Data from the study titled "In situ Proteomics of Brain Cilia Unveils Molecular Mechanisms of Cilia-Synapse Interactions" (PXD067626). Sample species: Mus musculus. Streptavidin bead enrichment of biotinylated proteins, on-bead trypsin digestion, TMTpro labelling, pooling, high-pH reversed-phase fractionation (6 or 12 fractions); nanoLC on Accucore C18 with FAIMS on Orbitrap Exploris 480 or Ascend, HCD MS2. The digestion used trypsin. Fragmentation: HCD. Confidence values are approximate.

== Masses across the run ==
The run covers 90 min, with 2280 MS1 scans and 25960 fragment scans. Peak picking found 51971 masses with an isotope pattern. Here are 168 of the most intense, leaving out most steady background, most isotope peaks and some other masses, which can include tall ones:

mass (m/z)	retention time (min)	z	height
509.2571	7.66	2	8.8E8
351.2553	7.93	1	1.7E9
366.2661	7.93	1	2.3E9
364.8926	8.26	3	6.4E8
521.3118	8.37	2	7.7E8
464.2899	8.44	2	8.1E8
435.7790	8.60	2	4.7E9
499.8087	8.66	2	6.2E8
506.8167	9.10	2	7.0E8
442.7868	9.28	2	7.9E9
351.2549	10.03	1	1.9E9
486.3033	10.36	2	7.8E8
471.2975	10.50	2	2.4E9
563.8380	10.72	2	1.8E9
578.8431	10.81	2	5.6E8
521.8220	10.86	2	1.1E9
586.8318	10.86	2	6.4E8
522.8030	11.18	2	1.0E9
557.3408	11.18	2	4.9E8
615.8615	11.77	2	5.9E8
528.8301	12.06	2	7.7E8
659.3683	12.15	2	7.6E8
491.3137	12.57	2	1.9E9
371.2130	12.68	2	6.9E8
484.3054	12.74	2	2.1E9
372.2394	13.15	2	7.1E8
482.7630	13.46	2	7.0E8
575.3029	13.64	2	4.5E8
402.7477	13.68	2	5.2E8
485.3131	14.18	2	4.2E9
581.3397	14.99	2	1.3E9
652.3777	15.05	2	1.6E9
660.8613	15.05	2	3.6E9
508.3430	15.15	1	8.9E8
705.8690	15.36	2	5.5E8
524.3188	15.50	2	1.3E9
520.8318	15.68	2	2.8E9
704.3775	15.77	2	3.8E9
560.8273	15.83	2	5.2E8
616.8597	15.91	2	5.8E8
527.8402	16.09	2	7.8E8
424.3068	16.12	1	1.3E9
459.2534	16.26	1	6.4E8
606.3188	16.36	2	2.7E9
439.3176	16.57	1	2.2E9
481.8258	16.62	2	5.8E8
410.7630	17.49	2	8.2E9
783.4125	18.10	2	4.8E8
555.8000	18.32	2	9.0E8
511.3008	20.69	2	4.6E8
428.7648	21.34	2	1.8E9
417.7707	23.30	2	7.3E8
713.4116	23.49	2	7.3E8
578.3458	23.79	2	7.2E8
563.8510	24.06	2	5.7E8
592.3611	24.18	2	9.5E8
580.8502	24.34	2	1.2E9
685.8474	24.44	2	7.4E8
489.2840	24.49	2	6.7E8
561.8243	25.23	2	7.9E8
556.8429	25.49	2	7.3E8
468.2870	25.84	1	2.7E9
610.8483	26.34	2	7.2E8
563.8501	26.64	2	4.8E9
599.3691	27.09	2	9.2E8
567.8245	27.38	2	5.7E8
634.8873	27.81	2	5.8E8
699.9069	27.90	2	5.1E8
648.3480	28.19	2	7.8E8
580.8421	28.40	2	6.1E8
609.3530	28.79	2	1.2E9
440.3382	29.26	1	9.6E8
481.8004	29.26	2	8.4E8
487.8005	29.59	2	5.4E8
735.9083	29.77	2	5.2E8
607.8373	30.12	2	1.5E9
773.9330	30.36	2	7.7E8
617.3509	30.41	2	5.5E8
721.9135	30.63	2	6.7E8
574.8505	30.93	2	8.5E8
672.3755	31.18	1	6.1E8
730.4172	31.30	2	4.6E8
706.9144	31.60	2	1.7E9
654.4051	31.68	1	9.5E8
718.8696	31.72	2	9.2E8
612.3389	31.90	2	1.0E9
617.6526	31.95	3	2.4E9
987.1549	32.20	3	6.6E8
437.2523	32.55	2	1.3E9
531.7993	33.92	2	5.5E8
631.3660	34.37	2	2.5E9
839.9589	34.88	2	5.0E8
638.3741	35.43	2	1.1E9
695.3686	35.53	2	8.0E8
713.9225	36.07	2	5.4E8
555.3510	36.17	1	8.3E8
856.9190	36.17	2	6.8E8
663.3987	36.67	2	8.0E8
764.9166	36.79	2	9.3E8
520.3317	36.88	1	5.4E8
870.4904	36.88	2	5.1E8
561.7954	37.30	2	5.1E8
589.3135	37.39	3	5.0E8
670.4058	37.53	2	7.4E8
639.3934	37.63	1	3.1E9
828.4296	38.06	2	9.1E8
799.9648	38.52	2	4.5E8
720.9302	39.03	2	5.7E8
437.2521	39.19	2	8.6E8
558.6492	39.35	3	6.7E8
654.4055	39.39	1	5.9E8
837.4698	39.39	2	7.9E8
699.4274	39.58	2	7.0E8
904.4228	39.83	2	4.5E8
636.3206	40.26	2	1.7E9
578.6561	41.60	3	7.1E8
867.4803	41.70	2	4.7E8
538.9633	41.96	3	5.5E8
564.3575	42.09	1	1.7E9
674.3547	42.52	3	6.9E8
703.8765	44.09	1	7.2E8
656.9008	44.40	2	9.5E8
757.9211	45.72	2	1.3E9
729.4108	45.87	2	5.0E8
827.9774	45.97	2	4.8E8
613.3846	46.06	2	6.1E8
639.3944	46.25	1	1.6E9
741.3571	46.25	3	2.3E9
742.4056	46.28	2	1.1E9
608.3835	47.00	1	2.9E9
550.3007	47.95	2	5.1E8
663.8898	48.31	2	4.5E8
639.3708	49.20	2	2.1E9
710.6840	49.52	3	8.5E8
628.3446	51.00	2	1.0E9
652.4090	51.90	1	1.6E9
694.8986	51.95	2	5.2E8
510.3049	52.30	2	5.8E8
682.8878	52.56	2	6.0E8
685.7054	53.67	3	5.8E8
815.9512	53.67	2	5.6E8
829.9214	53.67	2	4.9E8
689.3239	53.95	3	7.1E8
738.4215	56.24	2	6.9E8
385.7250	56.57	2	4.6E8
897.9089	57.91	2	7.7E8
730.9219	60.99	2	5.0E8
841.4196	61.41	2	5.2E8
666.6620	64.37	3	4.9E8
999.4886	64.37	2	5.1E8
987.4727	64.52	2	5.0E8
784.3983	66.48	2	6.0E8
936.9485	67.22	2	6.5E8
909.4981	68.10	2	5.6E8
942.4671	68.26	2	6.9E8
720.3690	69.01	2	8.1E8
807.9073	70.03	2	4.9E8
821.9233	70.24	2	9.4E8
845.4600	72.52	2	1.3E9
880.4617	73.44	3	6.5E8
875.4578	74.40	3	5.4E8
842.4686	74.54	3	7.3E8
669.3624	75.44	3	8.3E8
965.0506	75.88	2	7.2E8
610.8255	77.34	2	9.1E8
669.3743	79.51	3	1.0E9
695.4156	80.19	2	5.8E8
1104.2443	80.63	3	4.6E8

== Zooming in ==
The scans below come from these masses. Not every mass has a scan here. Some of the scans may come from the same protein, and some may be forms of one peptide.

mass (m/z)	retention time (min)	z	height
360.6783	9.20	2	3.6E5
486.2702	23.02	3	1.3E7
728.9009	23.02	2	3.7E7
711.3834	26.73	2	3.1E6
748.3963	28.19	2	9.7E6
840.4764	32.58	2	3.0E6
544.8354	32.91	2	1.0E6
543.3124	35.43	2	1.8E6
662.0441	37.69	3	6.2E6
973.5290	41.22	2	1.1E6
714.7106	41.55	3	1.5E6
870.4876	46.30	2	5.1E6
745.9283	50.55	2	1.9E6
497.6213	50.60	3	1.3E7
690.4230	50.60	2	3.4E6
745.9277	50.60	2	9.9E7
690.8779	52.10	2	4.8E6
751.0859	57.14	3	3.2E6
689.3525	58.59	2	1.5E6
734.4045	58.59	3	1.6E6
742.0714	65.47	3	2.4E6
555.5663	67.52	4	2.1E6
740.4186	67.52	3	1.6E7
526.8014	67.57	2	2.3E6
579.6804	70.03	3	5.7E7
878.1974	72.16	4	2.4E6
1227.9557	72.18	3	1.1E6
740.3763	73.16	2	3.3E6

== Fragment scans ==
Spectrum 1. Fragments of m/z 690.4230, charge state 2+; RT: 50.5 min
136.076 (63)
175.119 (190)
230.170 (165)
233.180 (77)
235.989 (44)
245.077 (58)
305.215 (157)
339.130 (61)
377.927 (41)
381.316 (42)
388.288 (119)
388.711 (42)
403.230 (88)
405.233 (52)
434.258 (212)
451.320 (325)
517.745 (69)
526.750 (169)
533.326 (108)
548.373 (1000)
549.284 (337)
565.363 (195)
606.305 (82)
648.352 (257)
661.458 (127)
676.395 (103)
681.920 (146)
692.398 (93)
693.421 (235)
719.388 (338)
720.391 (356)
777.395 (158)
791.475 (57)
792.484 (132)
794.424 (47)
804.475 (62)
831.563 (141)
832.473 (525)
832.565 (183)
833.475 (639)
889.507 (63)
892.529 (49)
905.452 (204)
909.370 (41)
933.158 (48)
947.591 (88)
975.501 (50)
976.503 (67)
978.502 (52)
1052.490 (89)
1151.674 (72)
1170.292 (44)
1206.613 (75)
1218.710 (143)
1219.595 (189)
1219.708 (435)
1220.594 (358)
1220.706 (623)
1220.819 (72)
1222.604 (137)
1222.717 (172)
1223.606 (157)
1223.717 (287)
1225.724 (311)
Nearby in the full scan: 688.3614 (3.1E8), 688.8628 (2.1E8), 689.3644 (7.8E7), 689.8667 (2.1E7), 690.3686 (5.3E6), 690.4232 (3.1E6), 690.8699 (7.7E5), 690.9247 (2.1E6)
Fragment ions: 305.215 whole tag, 434.258 b1, 451.320 y1, 548.373 y2, 549.284 b2, 606.305 b3, 661.458 y3, 719.388 b4, 804.475 a5, 831.563 y5, 832.473 b5
Peptide: [TMTpro]-EDGLLPK[TMTpro]
Estimated confidence: firm, 98%

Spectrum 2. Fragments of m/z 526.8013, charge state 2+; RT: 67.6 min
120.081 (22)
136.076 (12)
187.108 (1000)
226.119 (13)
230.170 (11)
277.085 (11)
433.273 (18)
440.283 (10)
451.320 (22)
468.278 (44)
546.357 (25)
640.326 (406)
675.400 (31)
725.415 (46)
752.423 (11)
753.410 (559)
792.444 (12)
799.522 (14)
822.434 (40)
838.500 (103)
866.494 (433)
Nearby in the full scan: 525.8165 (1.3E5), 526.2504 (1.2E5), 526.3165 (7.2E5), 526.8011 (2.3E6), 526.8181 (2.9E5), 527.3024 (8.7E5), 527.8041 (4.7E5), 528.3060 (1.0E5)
Fragment ions: 136.076 Y immonium, 187.108 y2, 440.283 a1, 468.278 b1, 640.326 b3, 725.415 a4, 753.410 b4, 838.500 a5, 866.494 b5
Peptide: [TMTpro]-YGDLLPA
Estimated confidence: good, 90%

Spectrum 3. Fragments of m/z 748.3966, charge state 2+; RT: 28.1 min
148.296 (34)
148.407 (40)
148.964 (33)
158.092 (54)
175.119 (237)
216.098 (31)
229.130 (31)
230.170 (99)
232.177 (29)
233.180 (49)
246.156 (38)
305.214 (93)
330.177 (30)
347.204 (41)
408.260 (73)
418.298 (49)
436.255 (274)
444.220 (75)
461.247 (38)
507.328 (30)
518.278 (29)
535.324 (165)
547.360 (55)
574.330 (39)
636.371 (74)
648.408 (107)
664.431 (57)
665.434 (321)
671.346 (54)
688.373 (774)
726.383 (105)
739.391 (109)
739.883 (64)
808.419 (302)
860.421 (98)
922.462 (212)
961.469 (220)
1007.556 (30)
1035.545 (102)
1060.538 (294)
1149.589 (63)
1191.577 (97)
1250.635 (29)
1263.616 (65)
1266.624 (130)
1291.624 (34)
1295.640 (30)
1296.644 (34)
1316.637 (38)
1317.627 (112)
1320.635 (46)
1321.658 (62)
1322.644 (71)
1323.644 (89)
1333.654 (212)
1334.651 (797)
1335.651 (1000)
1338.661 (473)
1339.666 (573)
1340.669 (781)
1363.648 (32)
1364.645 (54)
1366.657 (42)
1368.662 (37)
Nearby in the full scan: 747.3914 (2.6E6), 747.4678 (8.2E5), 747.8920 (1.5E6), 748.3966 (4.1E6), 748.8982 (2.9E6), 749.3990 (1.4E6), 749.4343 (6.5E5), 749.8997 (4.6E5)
Fragment ions: 158.092 y1-NH3, 175.119 y1, 229.130 y2-NH3, 246.156 y2, 305.214 whole tag, 330.177 y3-NH3, 347.204 y3, 408.260 a1, 436.255 b1, 444.220 y4-NH3, 461.247 y4, 507.328 a2, 535.324 b2, 574.330 y5, 636.371 b3, 671.346 y6-NH3, 688.373 y6, 739.391 prec-H2O++, 739.883 prec-NH3++, 808.419 b5, 860.421 y8, 922.462 b6, 961.469 y9, 1007.556 a7, 1035.545 b7, 1060.538 y10, 1149.589 b8, 1250.635 b9
Peptide: [TMTpro]-MVTGDNINTAR
Estimated confidence: firm, 99%

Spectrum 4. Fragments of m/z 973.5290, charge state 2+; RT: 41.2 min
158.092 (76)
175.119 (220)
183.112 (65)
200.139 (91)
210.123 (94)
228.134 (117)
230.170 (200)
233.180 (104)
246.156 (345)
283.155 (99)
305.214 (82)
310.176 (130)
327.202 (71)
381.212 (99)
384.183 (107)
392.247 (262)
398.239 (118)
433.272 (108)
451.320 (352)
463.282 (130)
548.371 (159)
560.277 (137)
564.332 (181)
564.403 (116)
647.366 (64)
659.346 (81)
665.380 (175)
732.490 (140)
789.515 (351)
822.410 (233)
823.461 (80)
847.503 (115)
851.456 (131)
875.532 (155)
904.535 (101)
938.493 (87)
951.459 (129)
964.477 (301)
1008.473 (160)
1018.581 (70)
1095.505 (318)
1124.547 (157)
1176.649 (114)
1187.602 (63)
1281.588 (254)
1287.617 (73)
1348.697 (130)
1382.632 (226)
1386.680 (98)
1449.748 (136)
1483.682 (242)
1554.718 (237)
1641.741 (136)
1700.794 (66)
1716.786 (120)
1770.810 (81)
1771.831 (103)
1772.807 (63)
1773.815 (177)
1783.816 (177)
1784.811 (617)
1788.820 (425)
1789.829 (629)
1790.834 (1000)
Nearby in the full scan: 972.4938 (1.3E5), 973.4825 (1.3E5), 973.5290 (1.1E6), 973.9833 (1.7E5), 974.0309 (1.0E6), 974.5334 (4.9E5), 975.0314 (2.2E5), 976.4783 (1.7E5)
Fragment ions: 200.139 a2, 210.123 b2-H2O, 228.134 b2, 305.214 whole tag, 310.176 b3-NH3, 327.202 b3, 381.212 b4-NH3, 398.239 b4, 451.320 y1, 564.403 y2, 732.490 y4, 789.515 y5, 851.456 y15-NH3++, 904.535 y6, 1018.581 y7, 1176.649 y9, 1348.697 y11, 1449.748 y12
Peptide: QVVAVTGDGTNDGPALK[TMTpro]
Estimated confidence: firm, 99%

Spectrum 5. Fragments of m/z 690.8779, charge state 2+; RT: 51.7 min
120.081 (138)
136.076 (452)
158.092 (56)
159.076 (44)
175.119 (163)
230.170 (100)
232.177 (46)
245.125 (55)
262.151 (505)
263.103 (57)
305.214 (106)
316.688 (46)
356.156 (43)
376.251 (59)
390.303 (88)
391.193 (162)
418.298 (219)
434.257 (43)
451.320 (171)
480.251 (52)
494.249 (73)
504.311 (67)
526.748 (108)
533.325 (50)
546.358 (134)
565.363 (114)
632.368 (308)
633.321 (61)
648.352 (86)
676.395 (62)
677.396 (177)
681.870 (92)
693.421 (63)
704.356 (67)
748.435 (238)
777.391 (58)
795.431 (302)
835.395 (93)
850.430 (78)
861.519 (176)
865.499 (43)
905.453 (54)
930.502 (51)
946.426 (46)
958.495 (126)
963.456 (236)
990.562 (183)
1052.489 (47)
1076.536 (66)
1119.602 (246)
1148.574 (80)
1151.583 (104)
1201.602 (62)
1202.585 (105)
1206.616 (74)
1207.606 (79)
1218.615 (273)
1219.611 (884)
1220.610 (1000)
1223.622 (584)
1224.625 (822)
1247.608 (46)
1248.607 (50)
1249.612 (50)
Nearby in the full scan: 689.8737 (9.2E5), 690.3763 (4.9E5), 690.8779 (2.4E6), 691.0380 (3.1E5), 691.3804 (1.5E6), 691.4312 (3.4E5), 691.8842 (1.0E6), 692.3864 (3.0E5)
Fragment ions: 158.092 y1-NH3, 175.119 y1, 245.125 y2-NH3, 262.151 y2, 305.214 whole tag, 390.303 a1, 391.193 y3, 418.298 b1, 546.358 b2, 633.321 y5, 677.396 b3, 681.870 prec-H2O++, 704.356 y6, 748.435 b4, 835.395 y7, 861.519 b5, 946.426 y8-NH3, 963.456 y8, 990.562 b6, 1119.602 b7
Peptide: [TMTpro]-LQMALEESR
Estimated confidence: firm, 99%

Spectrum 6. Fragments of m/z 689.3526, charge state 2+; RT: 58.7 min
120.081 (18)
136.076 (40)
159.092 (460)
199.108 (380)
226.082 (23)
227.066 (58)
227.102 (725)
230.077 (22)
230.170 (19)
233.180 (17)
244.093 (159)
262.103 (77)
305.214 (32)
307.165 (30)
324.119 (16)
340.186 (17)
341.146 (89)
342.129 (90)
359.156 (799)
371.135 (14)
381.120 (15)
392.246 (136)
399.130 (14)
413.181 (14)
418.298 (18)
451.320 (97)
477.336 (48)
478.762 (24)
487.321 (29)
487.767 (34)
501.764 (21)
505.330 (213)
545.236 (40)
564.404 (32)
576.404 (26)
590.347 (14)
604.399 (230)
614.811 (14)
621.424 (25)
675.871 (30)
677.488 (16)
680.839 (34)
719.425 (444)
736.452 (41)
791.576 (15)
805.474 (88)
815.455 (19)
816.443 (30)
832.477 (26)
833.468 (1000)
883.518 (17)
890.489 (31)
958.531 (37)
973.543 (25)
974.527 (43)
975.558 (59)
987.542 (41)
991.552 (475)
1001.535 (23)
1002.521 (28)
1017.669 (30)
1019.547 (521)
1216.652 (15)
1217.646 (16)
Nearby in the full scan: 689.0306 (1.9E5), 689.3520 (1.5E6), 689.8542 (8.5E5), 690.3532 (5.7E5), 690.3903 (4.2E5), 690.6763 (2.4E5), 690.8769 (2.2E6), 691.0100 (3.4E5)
Fragment ions: 159.092 W immonium, 199.108 internal PE-CO, 227.102 internal PE, 230.077 internal DN, 244.093 y2-H2O, 262.103 y2, 305.214 whole tag, 341.146 y3-H2O, 342.129 y3-NH3, 359.156 y3, 392.246 b1, 413.181 internal WPE, 477.336 a2, 487.321 b2-H2O, 505.330 b2, 545.236 y4, 576.404 a3, 604.399 b3, 680.839 prec-NH3++, 719.425 b4, 805.474 a5, 815.455 b5-H2O, 816.443 b5-NH3, 833.468 b5, 991.552 a6, 1001.535 b6-H2O, 1002.521 b6-NH3, 1019.547 b6
Peptide: [TMTpro]-SIVDNWPEN
Estimated confidence: firm, 99%

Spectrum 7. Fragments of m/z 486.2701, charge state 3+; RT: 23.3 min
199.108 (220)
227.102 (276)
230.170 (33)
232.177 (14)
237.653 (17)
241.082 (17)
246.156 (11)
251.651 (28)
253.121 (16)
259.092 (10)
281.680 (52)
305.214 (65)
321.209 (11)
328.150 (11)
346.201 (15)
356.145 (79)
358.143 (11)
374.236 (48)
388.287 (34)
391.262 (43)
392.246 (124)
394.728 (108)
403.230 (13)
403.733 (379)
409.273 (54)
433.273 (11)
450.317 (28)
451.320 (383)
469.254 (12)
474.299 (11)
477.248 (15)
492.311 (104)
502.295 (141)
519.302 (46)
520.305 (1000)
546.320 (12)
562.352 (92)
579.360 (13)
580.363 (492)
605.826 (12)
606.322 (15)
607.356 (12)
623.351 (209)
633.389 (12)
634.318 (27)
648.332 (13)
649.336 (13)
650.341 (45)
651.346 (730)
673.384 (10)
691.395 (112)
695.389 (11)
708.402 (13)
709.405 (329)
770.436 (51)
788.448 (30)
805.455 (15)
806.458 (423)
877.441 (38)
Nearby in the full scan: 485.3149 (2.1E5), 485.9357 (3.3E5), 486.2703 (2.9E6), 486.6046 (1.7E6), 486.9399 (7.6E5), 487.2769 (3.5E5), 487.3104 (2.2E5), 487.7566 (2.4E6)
Fragment ions: 199.108 internal PE-CO, 227.102 internal PE, 241.082 internal EE-H2O, 259.092 internal EE, 281.680 y2-H2O++, 305.214 whole tag, 346.201 y3-H2O++, 356.145 internal PEE, 358.143 internal MPE, 392.246 b1, 394.728 y4-H2O++, 403.733 y4++, 451.320 y1, 469.254 y5++, 492.311 a2, 502.295 b2-H2O, 520.305 b2, 562.352 y2-H2O, 580.363 y2, 623.351 a3, 634.318 b3-NH3, 651.346 b3, 691.395 y3-H2O, 709.405 y3, 788.448 y4-H2O, 806.458 y4, 877.441 b5
Peptide: [TMTpro]-SQMPEEK[TMTpro]
Estimated confidence: firm, 99%

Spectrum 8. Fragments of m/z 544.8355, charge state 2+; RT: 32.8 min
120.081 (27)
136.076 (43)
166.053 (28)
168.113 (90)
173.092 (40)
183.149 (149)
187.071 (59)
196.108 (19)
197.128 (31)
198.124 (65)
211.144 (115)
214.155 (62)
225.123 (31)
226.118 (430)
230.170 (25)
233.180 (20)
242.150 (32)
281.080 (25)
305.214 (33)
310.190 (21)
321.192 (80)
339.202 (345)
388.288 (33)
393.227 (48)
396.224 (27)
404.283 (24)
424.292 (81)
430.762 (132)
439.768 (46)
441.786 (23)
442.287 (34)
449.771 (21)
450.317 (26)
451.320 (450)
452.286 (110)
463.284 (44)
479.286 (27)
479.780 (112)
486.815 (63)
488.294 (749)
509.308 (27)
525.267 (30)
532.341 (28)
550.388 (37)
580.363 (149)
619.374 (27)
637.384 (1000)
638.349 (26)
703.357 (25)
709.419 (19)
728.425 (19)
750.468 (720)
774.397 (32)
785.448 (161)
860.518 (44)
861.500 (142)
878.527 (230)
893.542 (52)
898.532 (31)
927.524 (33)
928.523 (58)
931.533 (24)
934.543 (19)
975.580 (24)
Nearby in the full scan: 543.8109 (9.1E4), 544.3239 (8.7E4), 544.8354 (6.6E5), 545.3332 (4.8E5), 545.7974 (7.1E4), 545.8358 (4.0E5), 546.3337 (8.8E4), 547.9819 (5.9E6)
Fragment ions: 183.149 a2, 187.071 internal GE, 198.124 internal PQ-CO, 211.144 b2, 214.155 internal QL-CO, 226.118 internal PQ, 242.150 internal QL, 305.214 whole tag, 321.192 b3-H2O, 339.202 b3, 396.224 internal PQLG, 424.292 a4, 430.762 y5-H2O++, 439.768 y5++, 451.320 y1, 452.286 b4, 479.286 y6-H2O++, 479.780 y6-NH3++, 488.294 y6++, 509.308 b5, 525.267 internal PQLGE, 580.363 y2, 619.374 y3-H2O, 637.384 y3, 638.349 b6, 750.468 y4, 860.518 y5-H2O, 861.500 y5-NH3, 878.527 y5, 975.580 y6
Peptide: LPQLGEK[TMTpro]
Estimated confidence: firm, 99%

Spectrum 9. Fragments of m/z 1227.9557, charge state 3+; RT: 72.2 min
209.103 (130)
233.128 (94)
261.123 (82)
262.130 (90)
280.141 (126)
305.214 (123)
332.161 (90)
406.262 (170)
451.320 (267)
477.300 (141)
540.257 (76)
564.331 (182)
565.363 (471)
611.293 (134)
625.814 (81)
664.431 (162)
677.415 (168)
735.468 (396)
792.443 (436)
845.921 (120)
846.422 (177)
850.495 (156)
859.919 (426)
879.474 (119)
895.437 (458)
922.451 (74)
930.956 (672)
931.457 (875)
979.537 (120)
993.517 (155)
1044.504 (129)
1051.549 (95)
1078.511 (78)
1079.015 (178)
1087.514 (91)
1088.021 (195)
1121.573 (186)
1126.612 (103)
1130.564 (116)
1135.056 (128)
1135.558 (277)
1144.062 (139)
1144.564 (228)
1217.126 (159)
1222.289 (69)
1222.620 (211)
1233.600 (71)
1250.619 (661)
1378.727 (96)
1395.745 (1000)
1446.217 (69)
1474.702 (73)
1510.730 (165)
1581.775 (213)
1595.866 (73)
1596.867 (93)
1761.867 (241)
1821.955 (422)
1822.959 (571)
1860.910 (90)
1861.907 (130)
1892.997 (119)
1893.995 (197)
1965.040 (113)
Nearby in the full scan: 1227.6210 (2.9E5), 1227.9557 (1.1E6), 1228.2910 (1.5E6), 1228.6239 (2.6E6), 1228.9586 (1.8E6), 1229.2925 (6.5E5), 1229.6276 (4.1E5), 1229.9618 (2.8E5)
Fragment ions: 209.103 internal AH, 233.128 internal PY-CO, 261.123 internal PY, 280.141 internal AHA, 305.214 whole tag, 332.161 internal PYA, 406.262 b1, 451.320 y1, 477.300 b2, 540.257 internal PYAHA, 564.331 b3, 565.363 y2, 611.293 internal PYAHAA, 664.431 y3, 677.415 b4, 735.468 y4, 792.443 b5, 850.495 y5, 859.919 b13++, 879.474 b6, 895.437 b14++, 922.451 b15-NH3++, 930.956 b15++, 931.457 b15++ isotope, 979.537 y6, 993.517 b7, 1078.511 b18-H2O++, 1079.015 b18-NH3++, 1087.514 b18++, 1088.021 b18++ isotope, 1121.573 b8, 1126.612 y7, 1135.056 b19-H2O++, 1135.558 b19-NH3++, 1144.062 b19++, 1144.564 b19++ isotope, 1222.289 prec-NH3+++, 1222.620 a9, 1233.600 b9-NH3, 1250.619 b9, 1378.727 y10-NH3, 1395.745 y10, 1510.730 b11, 1581.775 b12, 1595.866 y12, 1596.867 y12 isotope, 1821.955 y14, 1822.959 y14 isotope, 1860.910 b15, 1861.907 b15 isotope, 1892.997 y15, 1893.995 y15 isotope
Peptide: [TMTpro]-TASIDSNQEPYAHAAPESIPATFEDAVNK[TMTpro]
Estimated confidence: firm, 99%

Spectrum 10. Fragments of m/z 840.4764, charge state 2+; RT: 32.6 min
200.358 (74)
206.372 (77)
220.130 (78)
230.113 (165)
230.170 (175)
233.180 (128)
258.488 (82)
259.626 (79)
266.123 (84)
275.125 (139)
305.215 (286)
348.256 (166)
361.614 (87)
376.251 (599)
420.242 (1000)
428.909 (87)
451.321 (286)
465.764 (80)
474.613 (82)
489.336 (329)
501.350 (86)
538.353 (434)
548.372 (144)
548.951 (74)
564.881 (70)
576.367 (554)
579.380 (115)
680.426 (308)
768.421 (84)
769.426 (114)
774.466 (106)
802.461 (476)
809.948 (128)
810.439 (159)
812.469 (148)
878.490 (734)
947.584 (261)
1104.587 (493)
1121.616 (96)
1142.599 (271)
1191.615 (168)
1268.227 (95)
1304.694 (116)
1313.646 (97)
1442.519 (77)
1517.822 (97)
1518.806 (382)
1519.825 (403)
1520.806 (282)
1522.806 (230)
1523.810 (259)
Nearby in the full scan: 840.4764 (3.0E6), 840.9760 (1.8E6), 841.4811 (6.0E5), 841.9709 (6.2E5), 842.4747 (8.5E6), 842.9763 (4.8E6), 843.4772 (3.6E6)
Fragment ions: 305.215 whole tag, 348.256 a1, 376.251 b1, 451.321 y1, 489.336 b2, 538.353 y2, 548.372 a3, 576.367 b3, 774.466 a5, 802.461 b5, 878.490 y5, 1104.587 y7, 1142.599 b8, 1191.615 y8, 1304.694 y9
Peptide: [TMTpro]-ALSPEPQDSK[TMTpro]
Estimated confidence: firm, 99%

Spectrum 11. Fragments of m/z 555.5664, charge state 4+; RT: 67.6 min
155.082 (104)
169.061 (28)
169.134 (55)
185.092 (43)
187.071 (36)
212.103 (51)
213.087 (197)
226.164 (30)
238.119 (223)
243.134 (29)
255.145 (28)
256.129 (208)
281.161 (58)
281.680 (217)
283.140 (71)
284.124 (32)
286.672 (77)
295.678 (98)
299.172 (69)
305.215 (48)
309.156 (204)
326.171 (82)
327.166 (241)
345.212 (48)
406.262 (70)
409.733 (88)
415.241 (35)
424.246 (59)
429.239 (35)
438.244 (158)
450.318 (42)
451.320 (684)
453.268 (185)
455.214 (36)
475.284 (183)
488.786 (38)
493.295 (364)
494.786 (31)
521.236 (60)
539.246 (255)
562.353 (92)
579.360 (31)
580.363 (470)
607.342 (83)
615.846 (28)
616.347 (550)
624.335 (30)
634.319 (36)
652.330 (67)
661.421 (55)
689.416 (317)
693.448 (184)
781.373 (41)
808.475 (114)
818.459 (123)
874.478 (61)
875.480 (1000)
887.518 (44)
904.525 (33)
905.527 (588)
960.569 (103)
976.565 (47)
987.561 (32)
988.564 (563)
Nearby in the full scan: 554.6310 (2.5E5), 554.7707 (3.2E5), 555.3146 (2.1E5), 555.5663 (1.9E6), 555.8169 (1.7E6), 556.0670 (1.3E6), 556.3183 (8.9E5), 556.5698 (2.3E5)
Fragment ions: 155.082 internal PG, 169.061 internal EG-H2O, 185.092 internal SP, 187.071 internal EG, 213.087 internal PD, 226.164 y1++, 238.119 internal PGT-H2O, 243.134 internal LE, 256.129 internal PGT, 281.680 y2-H2O++, 284.124 internal APD, 305.215 whole tag, 326.171 internal PVE, 327.166 internal PGTA, 406.262 b1, 451.320 y1, 453.268 y5++, 455.214 internal PDLE, 475.284 b2-H2O, 488.786 y6++, 493.295 b2, 539.246 internal PGTAPD, 562.353 a3, 580.363 y2, 607.342 y9-H2O++, 616.347 y9++, 661.421 a4, 689.416 b4, 693.448 y3, 808.475 y4, 818.459 b5, 875.480 b6, 887.518 y5-H2O, 905.527 y5, 960.569 a7, 976.565 y6, 988.564 b7
Peptide: [TMTpro]-TSPVEGLPGTAPDLEK[TMTpro]
Estimated confidence: firm, 99%

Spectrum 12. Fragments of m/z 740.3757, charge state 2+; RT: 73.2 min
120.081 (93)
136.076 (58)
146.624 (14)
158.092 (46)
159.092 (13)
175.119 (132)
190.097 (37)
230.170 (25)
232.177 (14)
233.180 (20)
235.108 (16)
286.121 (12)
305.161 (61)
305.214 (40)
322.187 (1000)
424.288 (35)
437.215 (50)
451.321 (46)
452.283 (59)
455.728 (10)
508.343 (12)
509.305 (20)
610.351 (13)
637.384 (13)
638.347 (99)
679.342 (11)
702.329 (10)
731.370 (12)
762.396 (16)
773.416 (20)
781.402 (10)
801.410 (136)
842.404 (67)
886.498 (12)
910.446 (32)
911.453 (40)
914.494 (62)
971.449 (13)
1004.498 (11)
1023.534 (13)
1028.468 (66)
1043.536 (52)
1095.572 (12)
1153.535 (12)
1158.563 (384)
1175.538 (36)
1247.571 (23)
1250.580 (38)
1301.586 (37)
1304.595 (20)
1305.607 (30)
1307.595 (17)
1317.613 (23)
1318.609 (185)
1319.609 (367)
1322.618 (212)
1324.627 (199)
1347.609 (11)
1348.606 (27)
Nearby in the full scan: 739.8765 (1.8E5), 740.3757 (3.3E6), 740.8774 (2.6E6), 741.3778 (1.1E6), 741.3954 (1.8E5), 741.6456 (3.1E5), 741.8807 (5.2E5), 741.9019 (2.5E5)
Fragment ions: 120.081 F immonium, 136.076 Y immonium, 158.092 y1-NH3, 175.119 y1, 305.161 y2-NH3, 305.214 whole tag, 322.187 y2, 424.288 a1, 437.215 y3, 452.283 b1, 509.305 b2, 610.351 a3, 638.347 b3, 679.342 y5, 731.370 prec-H2O++, 773.416 a4, 801.410 b4, 842.404 y6, 886.498 a5, 914.494 b5, 971.449 y7, 1028.468 y8, 1043.536 b6, 1158.563 b7
Peptide: [TMTpro]-FGEYIEDFR
Estimated confidence: firm, 99%

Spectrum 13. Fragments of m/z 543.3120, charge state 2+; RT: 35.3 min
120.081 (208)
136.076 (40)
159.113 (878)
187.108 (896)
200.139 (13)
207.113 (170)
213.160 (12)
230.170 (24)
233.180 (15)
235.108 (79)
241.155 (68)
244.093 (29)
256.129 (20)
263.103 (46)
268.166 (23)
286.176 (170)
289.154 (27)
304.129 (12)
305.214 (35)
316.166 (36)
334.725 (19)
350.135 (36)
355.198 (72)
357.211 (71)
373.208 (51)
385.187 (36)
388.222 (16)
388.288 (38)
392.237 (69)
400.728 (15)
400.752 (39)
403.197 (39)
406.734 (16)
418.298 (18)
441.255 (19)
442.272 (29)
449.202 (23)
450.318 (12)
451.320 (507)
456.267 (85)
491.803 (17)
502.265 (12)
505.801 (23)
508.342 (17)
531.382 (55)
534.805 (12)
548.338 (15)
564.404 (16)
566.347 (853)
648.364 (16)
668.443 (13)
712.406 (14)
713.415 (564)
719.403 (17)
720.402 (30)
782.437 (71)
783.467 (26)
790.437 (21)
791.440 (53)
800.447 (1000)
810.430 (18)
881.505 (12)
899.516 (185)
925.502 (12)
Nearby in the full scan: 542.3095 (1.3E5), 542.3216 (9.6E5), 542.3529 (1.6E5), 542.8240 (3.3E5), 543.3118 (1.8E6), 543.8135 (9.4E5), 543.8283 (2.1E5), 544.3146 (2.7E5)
Fragment ions: 120.081 F immonium, 159.113 a2, 187.108 b2, 207.113 internal SF-CO, 235.108 internal SF, 263.103 internal FD, 268.166 b3-H2O, 286.176 b3, 305.214 whole tag, 350.135 internal SFD, 355.198 b4-H2O, 373.208 b4, 400.728 y4++, 441.255 y5-H2O++, 449.202 internal VSFD, 451.320 y1, 502.265 b5-H2O, 548.338 y2-H2O, 566.347 y2, 713.415 y3, 782.437 y4-H2O, 800.447 y4, 881.505 y5-H2O, 899.516 y5
Peptide: SVVSFDK[TMTpro]
Estimated confidence: firm, 98%

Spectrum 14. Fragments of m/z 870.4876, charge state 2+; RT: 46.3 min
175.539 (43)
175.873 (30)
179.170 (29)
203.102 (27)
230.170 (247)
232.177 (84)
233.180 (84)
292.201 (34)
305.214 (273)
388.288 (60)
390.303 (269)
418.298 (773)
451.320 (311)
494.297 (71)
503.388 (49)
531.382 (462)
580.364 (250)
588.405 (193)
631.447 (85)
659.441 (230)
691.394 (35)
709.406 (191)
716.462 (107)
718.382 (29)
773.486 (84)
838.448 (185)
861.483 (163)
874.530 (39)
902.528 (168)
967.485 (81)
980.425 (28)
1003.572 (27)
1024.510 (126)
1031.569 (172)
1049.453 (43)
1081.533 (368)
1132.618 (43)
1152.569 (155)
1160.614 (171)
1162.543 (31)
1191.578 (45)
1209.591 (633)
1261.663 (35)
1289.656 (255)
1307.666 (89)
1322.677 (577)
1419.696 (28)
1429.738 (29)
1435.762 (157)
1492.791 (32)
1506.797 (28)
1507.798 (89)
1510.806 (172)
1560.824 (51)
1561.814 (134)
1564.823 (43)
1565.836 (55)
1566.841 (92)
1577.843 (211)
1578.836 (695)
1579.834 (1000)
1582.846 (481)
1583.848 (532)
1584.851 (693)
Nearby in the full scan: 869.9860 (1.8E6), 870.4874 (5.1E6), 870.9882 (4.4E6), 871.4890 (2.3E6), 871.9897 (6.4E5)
Fragment ions: 305.214 whole tag, 390.303 a1, 418.298 b1, 451.320 y1, 503.388 a2, 531.382 b2, 580.364 y2, 588.405 b3, 631.447 a4, 659.441 b4, 691.394 y3-H2O, 709.406 y3, 716.462 b5, 773.486 b6, 838.448 y4, 861.483 prec-H2O++, 874.530 a7, 902.528 b7, 967.485 y5, 1003.572 a8, 1024.510 y6, 1031.569 b8, 1081.533 y7, 1132.618 a9, 1152.569 y8, 1160.614 b9, 1191.578 y9-H2O, 1209.591 y9, 1261.663 a10, 1289.656 b10, 1322.677 y10
Peptide: [TMTpro]-LLGAGGEEEEK[TMTpro]
Estimated confidence: firm, 99%

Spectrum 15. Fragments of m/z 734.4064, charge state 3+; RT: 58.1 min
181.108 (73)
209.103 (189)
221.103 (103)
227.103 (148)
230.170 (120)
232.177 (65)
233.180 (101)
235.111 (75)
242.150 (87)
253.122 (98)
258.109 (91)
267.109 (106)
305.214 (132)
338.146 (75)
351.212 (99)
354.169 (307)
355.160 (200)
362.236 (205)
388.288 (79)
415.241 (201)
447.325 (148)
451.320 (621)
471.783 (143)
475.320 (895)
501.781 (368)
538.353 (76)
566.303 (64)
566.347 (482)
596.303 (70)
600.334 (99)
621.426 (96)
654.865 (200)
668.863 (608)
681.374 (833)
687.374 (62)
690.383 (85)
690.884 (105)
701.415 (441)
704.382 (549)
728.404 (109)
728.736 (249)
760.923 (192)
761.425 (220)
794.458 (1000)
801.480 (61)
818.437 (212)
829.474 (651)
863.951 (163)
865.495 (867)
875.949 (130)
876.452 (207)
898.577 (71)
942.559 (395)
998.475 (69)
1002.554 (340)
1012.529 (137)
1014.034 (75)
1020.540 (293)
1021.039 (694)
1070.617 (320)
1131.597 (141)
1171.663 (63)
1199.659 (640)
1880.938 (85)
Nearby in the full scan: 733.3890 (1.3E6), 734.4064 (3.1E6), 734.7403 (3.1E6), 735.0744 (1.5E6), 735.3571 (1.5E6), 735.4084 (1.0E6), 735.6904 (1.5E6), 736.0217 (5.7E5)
Fragment ions: 181.108 internal HA-CO, 209.103 internal HA, 227.103 internal PE, 242.150 internal QL, 258.109 internal EQ, 267.109 internal EH, 305.214 whole tag, 338.146 internal EHA, 355.160 internal PEQ, 362.236 b1, 447.325 a2, 451.320 y1, 475.320 b2, 501.781 y6++, 566.303 y7++, 566.347 y2, 596.303 internal PEQLQ, 668.863 b9++, 681.374 y3, 701.415 b4, 704.382 b10++, 728.404 prec-H2O+++, 728.736 prec-NH3+++, 760.923 b11++, 761.425 b11++ isotope, 794.458 y4, 801.480 a5, 818.437 b12++, 829.474 b5, 863.951 y12++, 865.495 y5, 875.949 b13++, 876.452 b13++ isotope, 942.559 b6, 1002.554 y6, 1070.617 b7, 1131.597 y7, 1171.663 a8, 1199.659 b8
Peptide: [TMTpro]-GLPEQLQEHAIDDK[TMTpro]
Estimated confidence: firm, 99%

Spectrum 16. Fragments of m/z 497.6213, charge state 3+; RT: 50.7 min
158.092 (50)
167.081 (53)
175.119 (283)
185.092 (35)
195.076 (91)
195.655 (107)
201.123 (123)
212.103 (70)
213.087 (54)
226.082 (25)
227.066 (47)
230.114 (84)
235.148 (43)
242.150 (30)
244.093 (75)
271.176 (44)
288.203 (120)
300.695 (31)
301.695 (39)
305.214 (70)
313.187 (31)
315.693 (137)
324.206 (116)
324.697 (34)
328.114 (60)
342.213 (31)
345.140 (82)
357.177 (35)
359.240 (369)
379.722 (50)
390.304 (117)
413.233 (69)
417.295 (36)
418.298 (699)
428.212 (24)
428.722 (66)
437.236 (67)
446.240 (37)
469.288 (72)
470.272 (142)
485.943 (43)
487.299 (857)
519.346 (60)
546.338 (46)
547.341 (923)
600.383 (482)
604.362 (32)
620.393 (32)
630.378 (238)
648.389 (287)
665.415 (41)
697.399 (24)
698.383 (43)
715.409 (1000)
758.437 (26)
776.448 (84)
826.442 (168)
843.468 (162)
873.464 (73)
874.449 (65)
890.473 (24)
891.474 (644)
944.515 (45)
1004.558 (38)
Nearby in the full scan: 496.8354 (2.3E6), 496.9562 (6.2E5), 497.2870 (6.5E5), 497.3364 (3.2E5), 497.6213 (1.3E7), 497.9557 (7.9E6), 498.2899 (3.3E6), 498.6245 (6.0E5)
Fragment ions: 158.092 y1-NH3, 175.119 y1, 212.103 internal TQ-H2O, 230.114 internal TQ, 242.150 internal IQ, 244.093 internal QD, 271.176 y2-NH3, 288.203 y2, 300.695 y5++, 305.214 whole tag, 313.187 internal IQA, 342.213 y3-NH3, 345.140 internal TQD, 357.177 internal QDI, 359.240 y3, 390.304 a1, 413.233 y7-H2O++, 418.298 b1, 428.212 internal DIQA, 469.288 y4-H2O, 470.272 y4-NH3, 487.299 y4, 519.346 a2, 547.341 b2, 600.383 y5, 620.393 a3, 630.378 b3-H2O, 648.389 b3, 697.399 y6-H2O, 698.383 y6-NH3, 715.409 y6, 758.437 b4-H2O, 776.448 b4, 826.442 y7-NH3, 843.468 y7, 873.464 b5-H2O, 874.449 b5-NH3, 891.474 b5, 944.515 y8, 1004.558 b6
Peptide: [TMTpro]-IETQDIQALR
Estimated confidence: firm, 99%

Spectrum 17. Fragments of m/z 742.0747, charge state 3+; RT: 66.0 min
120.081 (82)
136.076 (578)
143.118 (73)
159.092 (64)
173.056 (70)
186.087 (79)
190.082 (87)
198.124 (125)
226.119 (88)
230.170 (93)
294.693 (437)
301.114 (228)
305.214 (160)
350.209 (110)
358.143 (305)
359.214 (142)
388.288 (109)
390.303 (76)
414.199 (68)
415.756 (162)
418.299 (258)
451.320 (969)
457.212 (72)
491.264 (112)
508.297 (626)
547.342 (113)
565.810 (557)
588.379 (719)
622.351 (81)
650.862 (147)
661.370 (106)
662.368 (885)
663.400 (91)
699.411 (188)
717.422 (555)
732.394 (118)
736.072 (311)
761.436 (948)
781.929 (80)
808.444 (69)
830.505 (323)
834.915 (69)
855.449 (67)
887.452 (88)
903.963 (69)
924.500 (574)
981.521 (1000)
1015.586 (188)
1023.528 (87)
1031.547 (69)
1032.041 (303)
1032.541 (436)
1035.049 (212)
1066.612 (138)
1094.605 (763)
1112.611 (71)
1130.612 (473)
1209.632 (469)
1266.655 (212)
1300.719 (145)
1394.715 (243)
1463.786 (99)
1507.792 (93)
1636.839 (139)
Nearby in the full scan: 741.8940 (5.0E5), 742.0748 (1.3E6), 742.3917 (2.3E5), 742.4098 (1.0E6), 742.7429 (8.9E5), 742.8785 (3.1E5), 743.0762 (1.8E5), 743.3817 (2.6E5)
Fragment ions: 136.076 Y immonium, 173.056 internal N[Deamidated]G, 186.087 internal GQ, 294.693 y2++, 301.114 internal N[Deamidated]GQ, 305.214 whole tag, 350.209 y3-H2O++, 359.214 y3++, 390.303 a1, 414.199 internal LN[Deamidated]GQ, 415.756 y4++, 418.299 b1, 451.320 y1, 508.297 y6++, 547.342 b2, 565.810 y7++, 588.379 y2, 622.351 y8++, 650.862 y9++, 662.368 b3, 699.411 y3-H2O, 717.422 y3, 732.394 y10++, 736.072 prec-H2O+++, 761.436 b4, 781.929 y11++, 830.505 y4, 887.452 b13++, 903.963 y13++, 924.500 b5, 981.521 b6, 1015.586 y6, 1066.612 a7, 1094.605 b7, 1112.611 y7-H2O, 1130.612 y7, 1209.632 b8, 1266.655 b9, 1300.719 y9, 1394.715 b10, 1463.786 y10, 1507.792 b11, 1636.839 b12
Peptide: [TMTpro]-IEDVYGLN[Deamidated]GQIEHK[TMTpro]
Estimated confidence: firm, 99%

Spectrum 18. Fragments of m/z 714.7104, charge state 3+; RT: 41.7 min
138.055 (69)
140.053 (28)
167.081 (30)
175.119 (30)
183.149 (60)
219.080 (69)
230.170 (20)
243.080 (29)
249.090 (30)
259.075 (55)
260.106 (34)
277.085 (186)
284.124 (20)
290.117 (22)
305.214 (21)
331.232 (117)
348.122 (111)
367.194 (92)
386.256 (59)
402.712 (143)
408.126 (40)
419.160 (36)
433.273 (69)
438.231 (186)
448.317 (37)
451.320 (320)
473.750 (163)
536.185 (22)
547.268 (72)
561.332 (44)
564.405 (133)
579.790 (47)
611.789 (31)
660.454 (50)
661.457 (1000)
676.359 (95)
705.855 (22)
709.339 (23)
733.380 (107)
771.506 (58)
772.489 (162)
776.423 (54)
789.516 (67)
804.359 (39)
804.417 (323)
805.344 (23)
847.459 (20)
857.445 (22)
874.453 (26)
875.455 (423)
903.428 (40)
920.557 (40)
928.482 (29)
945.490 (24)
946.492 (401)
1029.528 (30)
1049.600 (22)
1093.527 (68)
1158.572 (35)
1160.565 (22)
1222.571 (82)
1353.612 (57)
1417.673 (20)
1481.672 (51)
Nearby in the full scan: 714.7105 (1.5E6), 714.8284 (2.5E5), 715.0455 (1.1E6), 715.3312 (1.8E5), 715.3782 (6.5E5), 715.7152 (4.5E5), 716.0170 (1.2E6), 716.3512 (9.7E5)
Fragment ions: 219.080 internal AM[Oxidation], 249.090 internal M[Oxidation]E-CO, 259.075 internal M[Oxidation]E-H2O, 260.106 internal MQ, 277.085 internal M[Oxidation]E, 290.117 internal AAM[Oxidation], 305.214 whole tag, 331.232 y3++, 348.122 internal AM[Oxidation]E, 408.126 internal M[Oxidation]EM, 419.160 internal AAM[Oxidation]E, 433.273 b1, 451.320 y1, 536.185 internal M[Oxidation]EMQ, 561.332 b2, 564.405 y2, 661.457 y3, 676.359 b3, 733.380 b4, 771.506 y4-H2O, 772.489 y4-NH3, 776.423 a5, 789.516 y4, 804.417 b5, 847.459 a6, 857.445 b6-H2O, 875.455 b6, 920.557 y5, 928.482 b7-H2O, 946.492 b7, 1029.528 b8-CH4SO, 1049.600 y6, 1093.527 b8, 1158.572 b9-CH4SO, 1222.571 b9, 1353.612 b10, 1417.673 b11-CH4SO, 1481.672 b11
Peptide: [TMTpro]-QQDGAAAM[Oxidation]EMQPLK[TMTpro]
Estimated confidence: firm, 99%

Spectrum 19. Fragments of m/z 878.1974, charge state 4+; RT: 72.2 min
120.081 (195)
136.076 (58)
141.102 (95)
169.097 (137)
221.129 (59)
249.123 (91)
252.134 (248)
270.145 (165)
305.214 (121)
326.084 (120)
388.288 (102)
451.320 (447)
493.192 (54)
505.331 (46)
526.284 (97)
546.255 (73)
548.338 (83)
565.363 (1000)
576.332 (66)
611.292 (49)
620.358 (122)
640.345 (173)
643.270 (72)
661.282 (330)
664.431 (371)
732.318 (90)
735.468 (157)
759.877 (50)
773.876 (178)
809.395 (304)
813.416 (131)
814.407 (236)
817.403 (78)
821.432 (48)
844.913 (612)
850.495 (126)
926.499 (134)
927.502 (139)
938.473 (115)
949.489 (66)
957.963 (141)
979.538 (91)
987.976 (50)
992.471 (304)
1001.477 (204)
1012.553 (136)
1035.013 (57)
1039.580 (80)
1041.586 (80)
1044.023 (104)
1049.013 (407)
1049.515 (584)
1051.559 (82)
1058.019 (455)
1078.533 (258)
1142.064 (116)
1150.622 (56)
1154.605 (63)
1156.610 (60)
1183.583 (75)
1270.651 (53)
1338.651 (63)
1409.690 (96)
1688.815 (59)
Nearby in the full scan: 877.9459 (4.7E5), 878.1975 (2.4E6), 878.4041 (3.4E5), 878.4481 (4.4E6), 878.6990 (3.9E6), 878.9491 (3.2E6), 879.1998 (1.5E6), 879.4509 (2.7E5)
Compared with scan 9, the neutral mass is about 172.08 Da lighter. The peaks in common include that scan's y1, y2, y3, y4, y5 and y6. Shifted by that mass: scan 9's b4 to 505.331 (b2 here), b5 to 620.358 (b3 here), b7 to 821.432 (b5 here), b8 to 949.489 (b6 here), b9 to 1078.533 (b7 here).
Fragment ions: 120.081 F immonium, 136.076 Y immonium, 141.102 internal AP-CO, 169.097 internal AP, 221.129 internal TF-CO, 249.123 internal TF, 252.134 internal PAT-H2O, 270.145 internal PAT, 305.214 whole tag, 451.320 y1, 493.192 internal TFED, 505.331 b2, 546.255 internal PATFE, 548.338 y2-NH3, 565.363 y2, 611.292 internal PYAHAA, 620.358 b3, 661.282 internal PATFED, 664.431 y3, 735.468 y4, 773.876 b11++, 809.395 b12++, 821.432 b5, 844.913 b13++, 850.495 y5, 949.489 b6, 957.963 b15++, 979.538 y6, 992.471 b16-H2O++, 1001.477 b16++, 1049.013 b17-H2O++, 1049.515 b17-NH3++, 1058.019 b17++, 1078.533 b7, 1142.064 b19++, 1183.583 b20-H2O++, 1338.651 b9, 1409.690 b10, 1688.815 b13
Peptide: [TMTpro]-SIDSNQEPYAHAAPESIPATFEDAVNK[TMTpro]
Estimated confidence: firm, 99%

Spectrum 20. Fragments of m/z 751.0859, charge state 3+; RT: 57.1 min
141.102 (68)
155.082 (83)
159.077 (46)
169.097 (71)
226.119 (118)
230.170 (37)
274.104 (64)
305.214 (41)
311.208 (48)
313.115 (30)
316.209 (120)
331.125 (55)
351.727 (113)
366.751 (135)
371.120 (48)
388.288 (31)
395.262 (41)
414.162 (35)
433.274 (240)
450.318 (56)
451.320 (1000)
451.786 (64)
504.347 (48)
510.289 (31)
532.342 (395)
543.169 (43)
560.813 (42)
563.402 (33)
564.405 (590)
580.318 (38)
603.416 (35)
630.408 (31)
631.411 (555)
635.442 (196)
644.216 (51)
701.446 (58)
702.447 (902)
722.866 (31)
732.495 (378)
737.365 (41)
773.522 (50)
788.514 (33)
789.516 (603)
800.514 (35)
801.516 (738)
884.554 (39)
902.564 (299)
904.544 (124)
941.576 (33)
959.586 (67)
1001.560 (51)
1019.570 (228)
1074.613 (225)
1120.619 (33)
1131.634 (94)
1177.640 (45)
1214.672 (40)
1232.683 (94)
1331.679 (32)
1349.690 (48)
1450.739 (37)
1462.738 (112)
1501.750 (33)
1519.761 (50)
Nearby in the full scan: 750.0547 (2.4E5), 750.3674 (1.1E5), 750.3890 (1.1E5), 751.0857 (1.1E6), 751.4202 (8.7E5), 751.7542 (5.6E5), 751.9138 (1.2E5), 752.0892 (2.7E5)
Compared with scan 4, this peptide measures about 305.19 Da heavier. Recurring here: that scan's y1, y2, y4, y5 and y6.
Fragment ions: 141.102 internal PA-CO, 155.082 internal GP, 159.077 internal TG, 169.097 internal PA, 226.119 internal GPA, 274.104 internal TGD, 305.214 whole tag, 331.125 internal TGDG, 366.751 y4++, 395.262 y5++, 433.274 b1, 451.320 y1, 504.347 a2, 510.289 y7++, 532.342 b2, 560.813 y8++, 564.405 y2, 580.318 y9-H2O++, 603.416 a3, 631.411 b3, 635.442 y3, 702.447 b4, 732.495 y4, 773.522 a5, 789.516 y5, 801.516 b5, 884.554 b6-H2O, 902.564 b6, 904.544 y6, 941.576 b7-H2O, 959.586 b7, 1001.560 y7-H2O, 1019.570 y7, 1074.613 b8, 1120.619 y8, 1131.634 b9, 1177.640 y9, 1214.672 b10-H2O, 1232.683 b10, 1331.679 y11-H2O, 1349.690 y11, 1450.739 y12, 1462.738 b12, 1501.750 b13-H2O, 1519.761 b13
Peptide: [TMTpro]-QVVAVTGDGTN[Deamidated]DGPALK[TMTpro]
Estimated confidence: firm, 99%

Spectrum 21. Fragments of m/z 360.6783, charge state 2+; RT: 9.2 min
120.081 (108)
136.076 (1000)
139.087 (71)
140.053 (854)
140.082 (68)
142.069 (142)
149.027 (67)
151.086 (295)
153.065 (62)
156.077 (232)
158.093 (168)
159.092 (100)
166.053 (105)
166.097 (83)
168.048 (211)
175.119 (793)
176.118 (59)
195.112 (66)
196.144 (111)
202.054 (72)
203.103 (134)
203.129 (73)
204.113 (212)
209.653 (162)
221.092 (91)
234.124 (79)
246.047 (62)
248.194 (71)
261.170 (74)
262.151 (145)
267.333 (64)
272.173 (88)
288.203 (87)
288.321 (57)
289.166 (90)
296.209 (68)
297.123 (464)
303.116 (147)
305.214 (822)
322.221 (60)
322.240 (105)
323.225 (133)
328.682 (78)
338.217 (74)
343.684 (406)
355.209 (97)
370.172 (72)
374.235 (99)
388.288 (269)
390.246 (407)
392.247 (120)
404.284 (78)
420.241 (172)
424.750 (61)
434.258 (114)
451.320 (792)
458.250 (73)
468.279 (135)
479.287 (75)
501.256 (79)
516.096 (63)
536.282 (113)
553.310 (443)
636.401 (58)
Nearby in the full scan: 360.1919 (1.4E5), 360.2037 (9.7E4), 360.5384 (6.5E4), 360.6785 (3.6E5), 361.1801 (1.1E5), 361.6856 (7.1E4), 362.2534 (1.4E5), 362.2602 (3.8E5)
Fragment ions: -
Peptide: no peptide assigned

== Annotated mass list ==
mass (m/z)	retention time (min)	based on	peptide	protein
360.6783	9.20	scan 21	not assigned	-
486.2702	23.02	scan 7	[TMTpro]-SQMPEEK[TMTpro]	Atp2b2
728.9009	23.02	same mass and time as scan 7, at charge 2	[TMTpro]-SQMPEEK[TMTpro]	Atp2b2
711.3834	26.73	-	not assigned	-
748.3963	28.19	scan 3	[TMTpro]-MVTGDNINTAR	Atp2b2 (or a close relative)
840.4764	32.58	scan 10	[TMTpro]-ALSPEPQDSK[TMTpro]	Safb (or a close relative)
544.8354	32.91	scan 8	LPQLGEK[TMTpro]	Ccar2
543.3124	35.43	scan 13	SVVSFDK[TMTpro]	Safb
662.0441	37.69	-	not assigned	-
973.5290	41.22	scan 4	QVVAVTGDGTNDGPALK[TMTpro]	Atp2b2 (or a close relative)
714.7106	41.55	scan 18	[TMTpro]-QQDGAAAM[Oxidation]EMQPLK[TMTpro]	Atp2b2
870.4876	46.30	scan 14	[TMTpro]-LLGAGGEEEEK[TMTpro]	Atp2b2 (or a close relative)
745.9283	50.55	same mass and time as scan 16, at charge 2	[TMTpro]-IETQDIQALR	Me2
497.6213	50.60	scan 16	[TMTpro]-IETQDIQALR	Me2
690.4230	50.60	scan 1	[TMTpro]-EDGLLPK[TMTpro]	Ccar2
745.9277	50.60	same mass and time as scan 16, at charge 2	[TMTpro]-IETQDIQALR	Me2
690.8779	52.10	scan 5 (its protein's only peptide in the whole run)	[TMTpro]-LQMALEESR	Epn2 (rests on one peptide)
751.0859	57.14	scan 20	[TMTpro]-QVVAVTGDGTN[Deamidated]DGPALK[TMTpro]	Atp2b2 (or a close relative)
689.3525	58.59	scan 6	[TMTpro]-SIVDNWPEN	Me2
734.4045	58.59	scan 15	[TMTpro]-GLPEQLQEHAIDDK[TMTpro]	Safb
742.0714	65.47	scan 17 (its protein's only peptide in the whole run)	[TMTpro]-IEDVYGLN[Deamidated]GQIEHK[TMTpro]	Ldah (rests on one peptide)
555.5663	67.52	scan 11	[TMTpro]-TSPVEGLPGTAPDLEK[TMTpro]	Atp2b2
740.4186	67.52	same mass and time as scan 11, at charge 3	[TMTpro]-TSPVEGLPGTAPDLEK[TMTpro]	Atp2b2
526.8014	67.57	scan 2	[TMTpro]-YGDLLPA	Atp2b2 (or a close relative)
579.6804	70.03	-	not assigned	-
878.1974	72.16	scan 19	[TMTpro]-SIDSNQEPYAHAAPESIPATFEDAVNK[TMTpro]	Me2
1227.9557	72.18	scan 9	[TMTpro]-TASIDSNQEPYAHAAPESIPATFEDAVNK[TMTpro]	Me2
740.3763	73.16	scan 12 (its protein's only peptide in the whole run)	[TMTpro]-FGEYIEDFR	Gramd4 (rests on one peptide)

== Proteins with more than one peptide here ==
- Scans 1 and 8: 2 peptides of Cell cycle and apoptosis regulator protein 2 (Ccar2, Q8VDP4). These scans cover residues 87-93 and 616-622 of its 922 residues.
- Scans 2, 3, 4, 7, 11, 14, 18 and 20: 7 peptides of Plasma membrane calcium-transporting ATPase 2 (Atp2b2, Q9R0K7). These scans cover residues 62-77, 218-224, 288-298, 305-318, 544-550, 684-694 and 768-784 of its 1198 residues. 4 of the peptides could also come from a close relative.
- Scans 6, 9, 16 and 19: 4 peptides of NAD-dependent malic enzyme, mitochondrial (Me2, Q99KE1). These scans cover residues 58-67, 145-153 and 355-383 of its 589 residues.
- Scans 10, 13 and 15: 3 peptides of Scaffold attachment factor B1 (Safb, D3YXK2). These scans cover residues 173-186, 364-373 and 623-629 of its 937 residues. 1 of the peptides could also come from a close relative.